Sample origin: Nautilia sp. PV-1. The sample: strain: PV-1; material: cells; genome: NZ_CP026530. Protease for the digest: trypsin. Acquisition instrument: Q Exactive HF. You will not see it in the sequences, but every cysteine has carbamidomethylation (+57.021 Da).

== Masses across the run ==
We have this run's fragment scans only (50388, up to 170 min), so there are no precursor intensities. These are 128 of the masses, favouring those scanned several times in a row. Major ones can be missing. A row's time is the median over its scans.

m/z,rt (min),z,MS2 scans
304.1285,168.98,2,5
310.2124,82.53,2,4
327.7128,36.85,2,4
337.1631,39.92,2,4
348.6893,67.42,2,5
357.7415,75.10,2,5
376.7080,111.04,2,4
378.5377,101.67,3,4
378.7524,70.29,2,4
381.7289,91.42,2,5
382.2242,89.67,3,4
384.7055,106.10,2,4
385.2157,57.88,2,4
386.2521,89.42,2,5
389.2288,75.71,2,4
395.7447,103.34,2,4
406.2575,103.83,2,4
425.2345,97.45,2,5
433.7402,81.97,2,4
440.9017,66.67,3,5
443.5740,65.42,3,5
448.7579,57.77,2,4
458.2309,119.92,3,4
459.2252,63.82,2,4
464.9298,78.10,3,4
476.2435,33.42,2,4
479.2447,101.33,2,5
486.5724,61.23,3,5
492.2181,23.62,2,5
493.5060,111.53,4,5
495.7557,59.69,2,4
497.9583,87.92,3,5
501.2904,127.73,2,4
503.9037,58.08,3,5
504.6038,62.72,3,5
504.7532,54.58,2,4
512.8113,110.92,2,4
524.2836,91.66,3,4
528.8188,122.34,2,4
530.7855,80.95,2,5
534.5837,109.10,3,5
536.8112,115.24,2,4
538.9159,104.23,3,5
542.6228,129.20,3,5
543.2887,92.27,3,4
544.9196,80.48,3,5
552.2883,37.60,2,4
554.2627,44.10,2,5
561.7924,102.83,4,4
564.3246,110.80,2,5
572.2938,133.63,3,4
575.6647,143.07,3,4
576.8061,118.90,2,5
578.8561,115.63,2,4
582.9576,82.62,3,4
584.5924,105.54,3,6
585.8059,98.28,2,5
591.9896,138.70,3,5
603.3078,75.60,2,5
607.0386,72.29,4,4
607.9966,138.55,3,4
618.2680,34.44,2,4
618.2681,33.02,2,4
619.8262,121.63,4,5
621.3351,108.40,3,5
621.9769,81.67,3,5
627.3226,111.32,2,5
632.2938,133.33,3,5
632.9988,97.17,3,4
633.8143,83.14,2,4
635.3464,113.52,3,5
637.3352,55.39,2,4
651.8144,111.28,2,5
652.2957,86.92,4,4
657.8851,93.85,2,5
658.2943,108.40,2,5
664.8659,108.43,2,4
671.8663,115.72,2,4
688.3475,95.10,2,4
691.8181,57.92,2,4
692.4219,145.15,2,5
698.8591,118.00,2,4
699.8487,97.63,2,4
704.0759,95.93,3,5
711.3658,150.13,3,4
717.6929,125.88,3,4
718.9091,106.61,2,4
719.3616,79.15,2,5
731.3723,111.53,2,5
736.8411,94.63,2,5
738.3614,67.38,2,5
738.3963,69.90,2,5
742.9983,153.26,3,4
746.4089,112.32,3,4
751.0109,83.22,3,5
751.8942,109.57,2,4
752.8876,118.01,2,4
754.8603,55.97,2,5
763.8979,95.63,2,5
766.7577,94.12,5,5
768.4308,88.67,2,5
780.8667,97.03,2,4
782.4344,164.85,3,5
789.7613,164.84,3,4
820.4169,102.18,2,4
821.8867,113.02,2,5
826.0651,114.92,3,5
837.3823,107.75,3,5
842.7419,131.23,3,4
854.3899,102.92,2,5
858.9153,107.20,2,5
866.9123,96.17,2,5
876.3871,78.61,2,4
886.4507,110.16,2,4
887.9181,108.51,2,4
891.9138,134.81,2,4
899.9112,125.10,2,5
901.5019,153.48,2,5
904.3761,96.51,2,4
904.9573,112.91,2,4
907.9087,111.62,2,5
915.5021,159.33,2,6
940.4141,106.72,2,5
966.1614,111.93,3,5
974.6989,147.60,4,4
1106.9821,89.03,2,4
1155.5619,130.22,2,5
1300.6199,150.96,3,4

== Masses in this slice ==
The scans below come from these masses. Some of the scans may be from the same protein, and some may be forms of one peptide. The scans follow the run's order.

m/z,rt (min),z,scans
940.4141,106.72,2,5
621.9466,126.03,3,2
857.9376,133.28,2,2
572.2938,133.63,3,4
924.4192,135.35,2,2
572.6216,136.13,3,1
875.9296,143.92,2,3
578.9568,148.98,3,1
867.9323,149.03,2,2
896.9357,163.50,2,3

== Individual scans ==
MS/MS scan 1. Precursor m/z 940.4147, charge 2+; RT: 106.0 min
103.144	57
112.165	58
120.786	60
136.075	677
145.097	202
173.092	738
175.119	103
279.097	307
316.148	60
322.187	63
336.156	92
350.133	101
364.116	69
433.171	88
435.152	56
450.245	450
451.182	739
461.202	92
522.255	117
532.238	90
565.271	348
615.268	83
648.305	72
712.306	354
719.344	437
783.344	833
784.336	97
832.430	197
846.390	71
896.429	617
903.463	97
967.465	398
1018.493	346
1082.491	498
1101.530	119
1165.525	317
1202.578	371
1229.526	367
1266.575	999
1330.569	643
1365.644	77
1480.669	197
Best hit: TAYDVTM(+15.99)DALAM(+15.99)DQFR
Conf.: 99%
Other possibilities: -
Peak annotations: y1 (175.119), y2 (322.187), y3 (450.245), y4 (565.271), y5 (712.306), y6 (783.344), y7 (896.429), y8 (967.465), y9 (1082.491), y10 (1229.526), y10++ (615.268), y11 (1330.569), b2 (173.092), b3 (336.156), b4 (451.182), y5-CH4SO (648.305), y6-CH4SO (719.344), y7-CH4SO (832.430), y8-CH4SO (903.463), y9-CH4SO (1018.493), y10-CH4SO (1165.525), y11-CH4SO (1266.575), y12-CH4SO (1365.644), y13-CH4SO (1480.669), b4-H2O (433.171), b5-H2O (532.238), a2 (145.097), int. YD (279.097), int. DVT (316.148), int. AYD (350.133), int. TM(+15.99)D (364.116), int. TM(+15.99)DA (435.152), Imm-Y (136.075)

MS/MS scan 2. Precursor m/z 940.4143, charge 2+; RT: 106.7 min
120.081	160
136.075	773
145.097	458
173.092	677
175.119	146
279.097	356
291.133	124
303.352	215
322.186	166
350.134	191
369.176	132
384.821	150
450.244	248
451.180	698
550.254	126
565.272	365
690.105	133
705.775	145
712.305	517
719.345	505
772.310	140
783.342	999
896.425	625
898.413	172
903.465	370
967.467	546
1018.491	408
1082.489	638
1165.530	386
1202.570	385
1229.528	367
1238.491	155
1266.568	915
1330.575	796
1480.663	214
The same precursor as scan 1. Shared peaks include that scan's y4, y5, y6, y7, y8, y9, y10 and y11.
Best hit: TAYDVTM(+15.99)DALAM(+15.99)DQFR
Conf.: 99%
Other possibilities: -
Peak annotations: y1 (175.119), y2 (322.186), y3 (450.244), y4 (565.272), y5 (712.305), y6 (783.342), y7 (896.425), y8 (967.467), y9 (1082.489), y10 (1229.528), y11 (1330.575), b2 (173.092), b4 (451.180), b5 (550.254), y6-CH4SO (719.345), y8-CH4SO (903.465), y9-CH4SO (1018.491), y10-CH4SO (1165.530), y11-CH4SO (1266.568), y13-CH4SO (1480.663), a2 (145.097), int. YD (279.097), int. AYD (350.134), Imm-F (120.081), Imm-Y (136.075)

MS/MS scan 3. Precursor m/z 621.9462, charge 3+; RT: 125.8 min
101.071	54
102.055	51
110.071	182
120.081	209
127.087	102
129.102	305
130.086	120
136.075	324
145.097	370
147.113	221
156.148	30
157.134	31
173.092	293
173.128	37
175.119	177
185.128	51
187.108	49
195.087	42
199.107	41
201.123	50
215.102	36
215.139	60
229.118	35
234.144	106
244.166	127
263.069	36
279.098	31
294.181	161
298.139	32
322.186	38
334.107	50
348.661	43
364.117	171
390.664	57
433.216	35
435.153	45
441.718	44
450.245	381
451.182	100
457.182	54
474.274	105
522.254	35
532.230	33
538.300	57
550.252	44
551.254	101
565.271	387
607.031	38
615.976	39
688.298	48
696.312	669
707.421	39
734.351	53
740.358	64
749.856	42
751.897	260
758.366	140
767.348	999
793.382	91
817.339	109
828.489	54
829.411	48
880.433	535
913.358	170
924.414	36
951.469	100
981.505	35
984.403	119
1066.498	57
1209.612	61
Compared with scan 2, the neutral mass is about 16.00 Da lighter. The peaks in common include that scan's b2, b4, b5, y1, y2, y3 and y4. Moved by the same mass: scan 2's y5 to 696.312, y6 to 767.348, y7 to 880.433, y8 to 951.469, y9 to 1066.498.
Best hit: TAYDVTM(+15.99)DALAMDQFR
Conf.: 99%
Other possibilities: -
Peak annotations: y1 (175.119), y2 (322.186), y3 (450.245), y4 (565.271), y5 (696.312), y5++ (348.661), y6 (767.348), y7 (880.433), y8 (951.469), y9 (1066.498), b2 (173.092), b4 (451.182), b5 (550.252), b8 (913.358), b9 (984.403), y3-NH3 (433.216), a2 (145.097), a5 (522.254), int. AL-CO (157.134), int. VT-CO (173.128), int. AL (185.128), int. DV-CO (187.108), int. VT (201.123), int. DV (215.102), int. M(+15.99)D (263.069), int. YD (279.098), int. M(+15.99)DA (334.107), int. TM(+15.99)D (364.117), int. TM(+15.99)DA (435.153), Imm-Q (101.071), Imm-F (120.081), Imm-Y (136.075)

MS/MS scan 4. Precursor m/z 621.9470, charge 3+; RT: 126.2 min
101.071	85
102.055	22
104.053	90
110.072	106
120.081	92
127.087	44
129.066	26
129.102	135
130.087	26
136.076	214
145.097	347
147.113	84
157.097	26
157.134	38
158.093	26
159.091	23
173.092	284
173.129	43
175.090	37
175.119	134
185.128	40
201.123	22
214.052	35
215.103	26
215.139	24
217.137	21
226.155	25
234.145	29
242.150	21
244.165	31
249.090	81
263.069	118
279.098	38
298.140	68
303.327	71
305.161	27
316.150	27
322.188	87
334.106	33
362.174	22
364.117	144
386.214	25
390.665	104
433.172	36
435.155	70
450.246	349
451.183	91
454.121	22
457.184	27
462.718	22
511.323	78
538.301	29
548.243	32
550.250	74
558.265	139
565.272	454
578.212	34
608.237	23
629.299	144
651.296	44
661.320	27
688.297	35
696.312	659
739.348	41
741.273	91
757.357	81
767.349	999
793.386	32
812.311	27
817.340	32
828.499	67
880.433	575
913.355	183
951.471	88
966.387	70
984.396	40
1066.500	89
The same precursor as scan 3 and at about the same time. Shared peaks include that scan's y2, y3, y4, y5, y6, y7, y8 and y9.
Best hit: TAYDVTM(+15.99)DALAMDQFR
Conf.: 99%
Other possibilities: -
Peak annotations: y1 (175.119), y2 (322.188), y3 (450.246), y4 (565.272), y5 (696.312), y6 (767.349), y7 (880.433), y8 (951.471), y9 (1066.500), b2 (173.092), b4 (451.183), b5 (550.250), b6 (651.296), b8 (913.355), b9 (984.396), y1-NH3 (158.093), y2-NH3 (305.161), y4-NH3 (548.243), b4-H2O (433.172), b9-H2O (966.387), a2 (145.097), int. AL-CO (157.134), int. VT-CO (173.129), int. AL (185.128), int. VT (201.123), int. DV (215.103), int. TM(+15.99) (249.090), int. M(+15.99)D (263.069), int. YD (279.098), int. DVT-H2O (298.140), int. DVT (316.150), int. M(+15.99)DA (334.106), int. TM(+15.99)D (364.117), int. TM(+15.99)DA (435.155), Imm-Q (101.071), Imm-M (104.053), Imm-F (120.081), Imm-Y (136.076)

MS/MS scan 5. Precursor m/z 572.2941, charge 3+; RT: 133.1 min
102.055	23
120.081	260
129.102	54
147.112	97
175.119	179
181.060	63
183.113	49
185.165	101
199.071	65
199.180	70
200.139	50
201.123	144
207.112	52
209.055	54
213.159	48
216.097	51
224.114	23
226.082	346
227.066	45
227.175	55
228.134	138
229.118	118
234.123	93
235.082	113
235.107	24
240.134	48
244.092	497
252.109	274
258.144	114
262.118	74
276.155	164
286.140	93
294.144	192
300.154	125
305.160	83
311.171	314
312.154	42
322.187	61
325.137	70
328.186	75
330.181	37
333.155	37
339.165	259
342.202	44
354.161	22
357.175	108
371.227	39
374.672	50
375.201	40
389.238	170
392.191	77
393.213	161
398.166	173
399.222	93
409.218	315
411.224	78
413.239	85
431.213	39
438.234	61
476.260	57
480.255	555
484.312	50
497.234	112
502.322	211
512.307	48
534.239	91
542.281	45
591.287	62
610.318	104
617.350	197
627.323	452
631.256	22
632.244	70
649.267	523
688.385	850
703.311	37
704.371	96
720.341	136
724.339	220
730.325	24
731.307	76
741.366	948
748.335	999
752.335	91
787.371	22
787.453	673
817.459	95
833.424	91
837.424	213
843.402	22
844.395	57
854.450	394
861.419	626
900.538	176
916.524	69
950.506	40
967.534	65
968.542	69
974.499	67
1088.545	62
Best hit: NHPNADVLLNFASFR
Conf.: 99%
Other possibilities: -
Peak annotations: y1 (175.119), y2 (322.187), y3 (409.218), y4 (480.255), y5 (627.323), y6 (741.366), y7 (854.450), y8 (967.534), b2 (252.109), b5 (534.239), b6 (649.267), b6++ (325.137), b7 (748.335), b7++ (374.672), b8 (861.419), b8++ (431.213), b9 (974.499), b10 (1088.545), y2-NH3 (305.160), y3-NH3 (392.191), y6-NH3 (724.339), y7-NH3 (837.424), y8-NH3 (950.506), b2-NH3 (235.082), b6-H2O (631.256), b6-NH3 (632.244), b7-H2O (730.325), b7-NH3 (731.307), b8-H2O (843.402), b8-NH3 (844.395), a2 (224.114), a7 (720.341), a8 (833.424), int. VL-CO (185.165), int. LL-CO (199.180), int. LN-CO (200.139), int. SF-CO (207.112), int. VL (213.159), int. LL (227.175), int. LN (228.134), int. NF-CO (234.123), int. SF (235.107), int. NF (262.118), int. ADV (286.140), int. NFA (333.155), int. LNF (375.201), int. PNAD (398.166), int. ADVL (399.222), int. PNADV (497.234), int. PNADVL (610.318), Imm-F (120.081), y8 isotope (968.542)
Likely also present: DIVLIDGFPR, 2+, precursor 572.82. Ions: b2 (229.118), b3 (328.186), y4 (476.260), y5 (591.287), y6 (704.371), y7 (817.459), y8 (916.524)

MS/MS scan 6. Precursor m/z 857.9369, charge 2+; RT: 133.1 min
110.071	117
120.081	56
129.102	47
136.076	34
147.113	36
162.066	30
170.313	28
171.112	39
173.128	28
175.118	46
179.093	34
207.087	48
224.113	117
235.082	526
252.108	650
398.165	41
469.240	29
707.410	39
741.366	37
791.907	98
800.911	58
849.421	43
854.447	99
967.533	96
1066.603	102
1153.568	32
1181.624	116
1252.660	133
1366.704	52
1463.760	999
The same neutral mass as scan 5, at another charge and at about the same time. Recurring here: that scan's b2, y1, y6, y7 and y8.
Best hit: NHPNADVLLNFASFR
Conf.: 99%
Other possibilities: -
Peak annotations: y1 (175.118), y6 (741.366), y7 (854.447), y8 (967.533), y9 (1066.603), y10 (1181.624), y11 (1252.660), y12 (1366.704), y13 (1463.760), y14++ (800.911), b2 (252.108), y14-H2O++ (791.907), b2-NH3 (235.082), a2 (224.113), p-NH3++ (849.421), int. PNAD (398.165), Imm-H (110.071), Imm-F (120.081)

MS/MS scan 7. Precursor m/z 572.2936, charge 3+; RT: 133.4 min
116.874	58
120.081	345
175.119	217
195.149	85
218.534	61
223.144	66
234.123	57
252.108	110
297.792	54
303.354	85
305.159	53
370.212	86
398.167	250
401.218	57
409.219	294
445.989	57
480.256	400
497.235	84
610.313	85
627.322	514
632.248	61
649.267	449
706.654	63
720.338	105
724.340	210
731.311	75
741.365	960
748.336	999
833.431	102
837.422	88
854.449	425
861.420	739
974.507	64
Same neutral mass as scan 6, in a different charge state and at about the same time. The peaks in common include scan 6's b2, y1, y6 and y7.
Best hit: NHPNADVLLNFASFR
Conf.: 99%
Other possibilities: -
Peak annotations: y1 (175.119), y3 (409.219), y4 (480.256), y5 (627.322), y6 (741.365), y7 (854.449), b2 (252.108), b6 (649.267), b7 (748.336), b8 (861.420), b9 (974.507), y2-NH3 (305.159), y6-NH3 (724.340), y7-NH3 (837.422), b7-NH3 (731.311), a7 (720.338), int. PNAD (398.167), int. PNADV (497.235), Imm-F (120.081)

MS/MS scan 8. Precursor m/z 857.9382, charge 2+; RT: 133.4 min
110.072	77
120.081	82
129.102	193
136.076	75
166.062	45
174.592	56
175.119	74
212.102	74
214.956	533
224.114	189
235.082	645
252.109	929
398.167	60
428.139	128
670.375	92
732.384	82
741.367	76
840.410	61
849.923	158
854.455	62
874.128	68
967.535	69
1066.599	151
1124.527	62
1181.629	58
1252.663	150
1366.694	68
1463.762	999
Same neutral mass as scan 5, at another charge and at about the same time. Shared peaks include that scan's b2, y1, y6, y7 and y8.
Best hit: NHPNADVLLNFASFR
Conf.: 99%
Other possibilities: -
Peak annotations: y1 (175.119), y6 (741.367), y7 (854.455), y8 (967.535), y9 (1066.599), y10 (1181.629), y11 (1252.663), y13 (1463.762), y13++ (732.384), b2 (252.109), b2-NH3 (235.082), a2 (224.114), int. PN (212.102), int. PNAD (398.167), Imm-H (110.072), Imm-F (120.081)

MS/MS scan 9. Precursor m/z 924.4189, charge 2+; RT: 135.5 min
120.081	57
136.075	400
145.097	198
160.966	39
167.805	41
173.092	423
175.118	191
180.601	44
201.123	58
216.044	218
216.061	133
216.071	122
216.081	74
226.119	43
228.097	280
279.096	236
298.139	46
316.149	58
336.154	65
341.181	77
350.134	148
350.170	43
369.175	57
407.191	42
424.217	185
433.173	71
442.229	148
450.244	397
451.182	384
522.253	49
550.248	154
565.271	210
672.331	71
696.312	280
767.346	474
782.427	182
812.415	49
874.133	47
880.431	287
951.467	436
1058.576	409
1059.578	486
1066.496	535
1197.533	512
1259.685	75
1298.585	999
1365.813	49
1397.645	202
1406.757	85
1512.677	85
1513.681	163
Against scan 3, this peptide measures about 15.99 Da lighter. Recurring here: that scan's y1, y3, y4, y5, y6, y7, y8 and y9.
Best hit: TAYDVTMDALAMDQFR
Conf.: 99%
Other possibilities: -
Peak annotations: y1 (175.118), y3 (450.244), y4 (565.271), y5 (696.312), y6 (767.346), y7 (880.431), y8 (951.467), y9 (1066.496), y10 (1197.533), y11 (1298.585), y12 (1397.645), y13 (1512.677), b2 (173.092), b3 (336.154), b4 (451.182), b5 (550.248), b4-H2O (433.173), a2 (145.097), a5 (522.253), int. VT (201.123), int. YD (279.096), int. DVT-H2O (298.139), int. DVT (316.149), int. AYD (350.134), Imm-F (120.081), Imm-Y (136.075)

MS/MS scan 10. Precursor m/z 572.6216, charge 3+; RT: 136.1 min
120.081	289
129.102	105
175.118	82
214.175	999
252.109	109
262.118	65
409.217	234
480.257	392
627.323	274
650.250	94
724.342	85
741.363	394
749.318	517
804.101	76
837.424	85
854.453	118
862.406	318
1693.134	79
Relative to scan 8, the neutral mass is about 0.98 Da heavier. Recurring here: scan 8's b2, y1, y6 and y7.
Best hit: NHPN(+0.98)ADVLLNFASFR
Conf.: 85%
Other possibilities: N(+0.98)HPNADVLLNFASFR (confidence 5%)
Peak annotations, assuming the first: y1 (175.118), y3 (409.217), y4 (480.257), y5 (627.323), y6 (741.363), y7 (854.453), b2 (252.109), b6 (650.250), b7 (749.318), b8 (862.406), y6-NH3 (724.342), y7-NH3 (837.424), int. NF (262.118), Imm-F (120.081)

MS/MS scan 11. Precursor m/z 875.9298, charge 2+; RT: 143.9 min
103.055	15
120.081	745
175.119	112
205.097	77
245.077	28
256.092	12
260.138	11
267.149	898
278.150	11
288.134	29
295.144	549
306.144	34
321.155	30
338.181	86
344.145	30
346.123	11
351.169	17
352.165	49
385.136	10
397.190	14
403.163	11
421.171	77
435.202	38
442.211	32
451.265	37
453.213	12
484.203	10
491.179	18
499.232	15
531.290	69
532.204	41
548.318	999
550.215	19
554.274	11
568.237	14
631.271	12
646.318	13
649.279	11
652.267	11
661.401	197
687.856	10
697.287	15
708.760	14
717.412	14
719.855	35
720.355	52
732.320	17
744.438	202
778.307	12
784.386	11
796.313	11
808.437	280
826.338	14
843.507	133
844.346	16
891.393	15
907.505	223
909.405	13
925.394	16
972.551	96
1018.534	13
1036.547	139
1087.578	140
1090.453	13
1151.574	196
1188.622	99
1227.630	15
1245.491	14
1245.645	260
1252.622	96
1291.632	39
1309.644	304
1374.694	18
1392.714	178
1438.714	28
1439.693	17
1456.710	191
Best hit: FFFGTDEVM(+15.99)IPIYR
Conf.: 99%
Other possibilities: -
Peak annotations: y1 (175.119), y2 (338.181), y3 (451.265), y4 (548.318), y5 (661.401), y6 (808.437), y7 (907.505), y8 (1036.547), y9 (1151.574), y10 (1252.622), y11 (1309.644), y12 (1456.710), b2 (295.144), b3 (442.211), b4 (499.232), b7 (844.346), b9 (1090.453), y2-NH3 (321.155), y4-NH3 (531.290), y6-CH4SO (744.438), y7-CH4SO (843.507), y8-CH4SO (972.551), y8-H2O (1018.534), y9-CH4SO (1087.578), y10-CH4SO (1188.622), y11-CH4SO (1245.645), y11-H2O (1291.632), y11-H2O++ (646.318), y12-CH4SO (1392.714), y12-NH3 (1439.693), y12-H2O++ (719.855), b7-H2O (826.338), a2 (267.149), int. FG (205.097), int. DE (245.077), int. FGT-H2O (288.134), int. FGT (306.144), int. DEV (344.145), int. TDE (346.123), int. FFG (352.165), int. FGTD (421.171), int. FFGT (453.213), int. DEVM(+15.99) (491.179), Imm-F (120.081), y12-H2O++ isotope (720.355)

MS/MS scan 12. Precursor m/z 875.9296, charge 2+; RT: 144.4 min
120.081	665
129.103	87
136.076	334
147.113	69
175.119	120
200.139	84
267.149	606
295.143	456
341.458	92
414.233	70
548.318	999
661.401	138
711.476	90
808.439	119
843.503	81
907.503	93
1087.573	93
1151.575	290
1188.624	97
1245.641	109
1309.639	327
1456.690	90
The same precursor as scan 11 and at about the same time. The peaks in common include that scan's b2, y1, y4, y5, y6, y7, y9 and y11.
Best hit: FFFGTDEVM(+15.99)IPIYR
Conf.: 99%
Other possibilities: -
Peak annotations: y1 (175.119), y4 (548.318), y5 (661.401), y6 (808.439), y7 (907.503), y9 (1151.575), y11 (1309.639), b2 (295.143), y7-CH4SO (843.503), y9-CH4SO (1087.573), y10-CH4SO (1188.624), y11-CH4SO (1245.641), a2 (267.149), Imm-F (120.081), Imm-Y (136.076)

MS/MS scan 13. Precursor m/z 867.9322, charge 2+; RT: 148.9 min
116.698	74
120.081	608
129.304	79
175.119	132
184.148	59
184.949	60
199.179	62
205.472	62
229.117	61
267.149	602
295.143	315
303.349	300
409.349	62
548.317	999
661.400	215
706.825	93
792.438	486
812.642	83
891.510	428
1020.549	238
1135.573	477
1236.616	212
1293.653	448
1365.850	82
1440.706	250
Compared with scan 12, the neutral mass is about 15.99 Da lighter. The peaks in common include that scan's b2, y1, y4 and y5. Moved by the same mass: scan 12's y6 to 792.438, y7 to 891.510, y9 to 1135.573, y11 to 1293.653.
Best hit: FFFGTDEVMIPIYR
Conf.: 99%
Other possibilities: -
Peak annotations: y1 (175.119), y4 (548.317), y5 (661.400), y6 (792.438), y7 (891.510), y8 (1020.549), y9 (1135.573), y10 (1236.616), y11 (1293.653), y12 (1440.706), b2 (295.143), a2 (267.149), int. EV (229.117), Imm-F (120.081)

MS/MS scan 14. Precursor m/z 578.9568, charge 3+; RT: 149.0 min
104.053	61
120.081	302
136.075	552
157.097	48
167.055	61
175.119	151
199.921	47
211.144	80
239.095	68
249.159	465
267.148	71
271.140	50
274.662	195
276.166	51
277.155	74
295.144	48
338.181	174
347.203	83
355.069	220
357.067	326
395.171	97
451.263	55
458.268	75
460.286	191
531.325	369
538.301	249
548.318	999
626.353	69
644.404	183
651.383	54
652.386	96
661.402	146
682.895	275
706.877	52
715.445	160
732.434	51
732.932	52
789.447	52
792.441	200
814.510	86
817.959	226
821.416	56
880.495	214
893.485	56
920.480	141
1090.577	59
Same neutral mass as scan 13, at another charge and at about the same time. Recurring here: that scan's b2, y1, y4, y5 and y6.
Best hit: FFFGTDEVMIPIYR
Conf.: 99%
Other possibilities: -
Peak annotations: y1 (175.119), y2 (338.181), y3 (451.263), y4 (548.318), y4++ (274.662), y5 (661.402), y6 (792.441), b2 (295.144), a2 (267.148), Imm-M (104.053), Imm-F (120.081), Imm-Y (136.075)

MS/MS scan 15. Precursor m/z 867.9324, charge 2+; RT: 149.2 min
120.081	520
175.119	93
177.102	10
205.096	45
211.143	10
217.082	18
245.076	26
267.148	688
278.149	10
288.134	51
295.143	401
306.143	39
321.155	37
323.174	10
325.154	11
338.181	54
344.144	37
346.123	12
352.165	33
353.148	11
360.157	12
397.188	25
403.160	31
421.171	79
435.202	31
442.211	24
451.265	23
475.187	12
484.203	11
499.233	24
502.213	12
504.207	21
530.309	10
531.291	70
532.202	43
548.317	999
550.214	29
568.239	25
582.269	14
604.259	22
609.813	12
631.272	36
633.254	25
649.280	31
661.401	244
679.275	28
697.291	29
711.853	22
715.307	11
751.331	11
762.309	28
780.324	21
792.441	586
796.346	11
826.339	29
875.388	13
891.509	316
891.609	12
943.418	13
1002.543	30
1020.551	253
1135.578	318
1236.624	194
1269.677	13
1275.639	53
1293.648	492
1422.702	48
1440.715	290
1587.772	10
The same precursor as scan 13 and at about the same time. The peaks in common include that scan's y5, y6, y7, y8, y9, y10, y11 and y12.
Best hit: FFFGTDEVMIPIYR
Conf.: 99%
Other possibilities: -
Peak annotations: y1 (175.119), y2 (338.181), y3 (451.265), y4 (548.317), y5 (661.401), y6 (792.441), y7 (891.509), y8 (1020.551), y9 (1135.578), y10 (1236.624), y11 (1293.648), y12 (1440.715), y13 (1587.772), b2 (295.143), b3 (442.211), b4 (499.233), b6 (715.307), b8 (943.418), y2-NH3 (321.155), y4-H2O (530.309), y4-NH3 (531.291), y8-H2O (1002.543), y10-H2O++ (609.813), y11-H2O (1275.639), y12-H2O (1422.702), y12-H2O++ (711.853), b5-H2O (582.269), b6-H2O (697.291), b7-H2O (826.339), a2 (267.148), int. FG-CO (177.102), int. FG (205.096), int. IP (211.143), int. TD (217.082), int. DE (245.076), int. FGT-H2O (288.134), int. FGT (306.143), int. DEV (344.144), int. TDE (346.123), int. FFG (352.165), int. EVM (360.157), int. FGTD (421.171), int. DEVM (475.187), Imm-F (120.081)

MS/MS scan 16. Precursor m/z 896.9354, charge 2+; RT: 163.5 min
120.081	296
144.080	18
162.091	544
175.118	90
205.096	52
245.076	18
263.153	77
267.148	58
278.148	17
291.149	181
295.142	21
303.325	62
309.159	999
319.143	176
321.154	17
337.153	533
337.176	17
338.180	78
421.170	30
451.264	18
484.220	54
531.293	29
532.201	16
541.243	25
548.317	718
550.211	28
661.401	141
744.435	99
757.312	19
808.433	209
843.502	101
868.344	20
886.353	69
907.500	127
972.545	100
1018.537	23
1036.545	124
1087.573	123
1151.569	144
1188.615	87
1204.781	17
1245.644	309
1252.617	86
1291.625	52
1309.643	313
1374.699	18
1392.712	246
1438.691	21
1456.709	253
Compared with scan 11, this peptide measures about 42.01 Da heavier. Recurring here: that scan's y5, y6, y7, y8, y9, y10, y11 and y12. Moved by the same mass: that scan's b2 to 337.153, b3 to 484.220, b4 to 541.243, b7 to 886.353.
Best hit: (+42.01)-FFFGTDEVM(+15.99)IPIYR
Conf.: 80%
Other possibilities: -
Peak annotations: y1 (175.118), y2 (338.180), y3 (451.264), y4 (548.317), y5 (661.401), y6 (808.433), y7 (907.500), y8 (1036.545), y9 (1151.569), y10 (1252.617), y11 (1309.643), y12 (1456.709), b2 (337.153), b3 (484.220), b4 (541.243), b6 (757.312), b7 (886.353), y2-NH3 (321.154), y4-NH3 (531.293), y6-CH4SO (744.435), y7-CH4SO (843.502), y8-CH4SO (972.545), y8-H2O (1018.537), y9-CH4SO (1087.573), y10-CH4SO (1188.615), y11-CH4SO (1245.644), y11-H2O (1291.625), y12-CH4SO (1392.712), y12-H2O (1438.691), b2-H2O (319.143), b7-H2O (868.344), a1 (162.091), a2 (309.159), int. FG (205.096), int. DE (245.076), int. FF-CO (267.148), int. FF (295.142), int. FGTD (421.170), Imm-F (120.081)

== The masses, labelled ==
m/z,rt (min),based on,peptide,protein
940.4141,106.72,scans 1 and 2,TAYDVTM(+15.99)DALAM(+15.99)DQFR,ATP-citrate synthase (ATP-citrate (Pro-S-)-lyase) (B9L917)
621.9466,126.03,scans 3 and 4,TAYDVTM(+15.99)DALAMDQFR,ATP-citrate synthase (ATP-citrate (Pro-S-)-lyase) (B9L917)
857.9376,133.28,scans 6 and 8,NHPNADVLLNFASFR,ATP-citrate synthase (ATP-citrate (Pro-S-)-lyase) (B9L917)
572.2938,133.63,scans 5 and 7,NHPNADVLLNFASFR,ATP-citrate synthase (ATP-citrate (Pro-S-)-lyase) (B9L917)
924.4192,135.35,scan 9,TAYDVTMDALAMDQFR,ATP-citrate synthase (ATP-citrate (Pro-S-)-lyase) (B9L917)
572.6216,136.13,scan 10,NHPN(+0.98)ADVLLNFASFR (site uncertain),ATP-citrate synthase (ATP-citrate (Pro-S-)-lyase) (B9L917)
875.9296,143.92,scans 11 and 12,FFFGTDEVM(+15.99)IPIYR,ATP-citrate synthase (ATP-citrate (Pro-S-)-lyase) (B9L917)
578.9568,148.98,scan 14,FFFGTDEVMIPIYR,ATP-citrate synthase (ATP-citrate (Pro-S-)-lyase) (B9L917)
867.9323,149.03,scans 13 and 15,FFFGTDEVMIPIYR,ATP-citrate synthase (ATP-citrate (Pro-S-)-lyase) (B9L917)
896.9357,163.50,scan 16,(+42.01)-FFFGTDEVM(+15.99)IPIYR (uncertain),"ATP-citrate synthase (ATP-citrate (Pro-S-)-lyase) (B9L917), if the peptide is right"

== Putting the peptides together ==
- Scans 1, 2, 3, 4, 5, 6, 7, 8, 9, 10, 11, 12, 13, 14 and 15: 3 peptides of ATP-citrate synthase (ATP-citrate (Pro-S-)-lyase) (NAMH_0714, B9L917, Nautilia profundicola). These scans cover residues 54-67 and 75-105 of its 615 residues. Scan 16 may belong here too.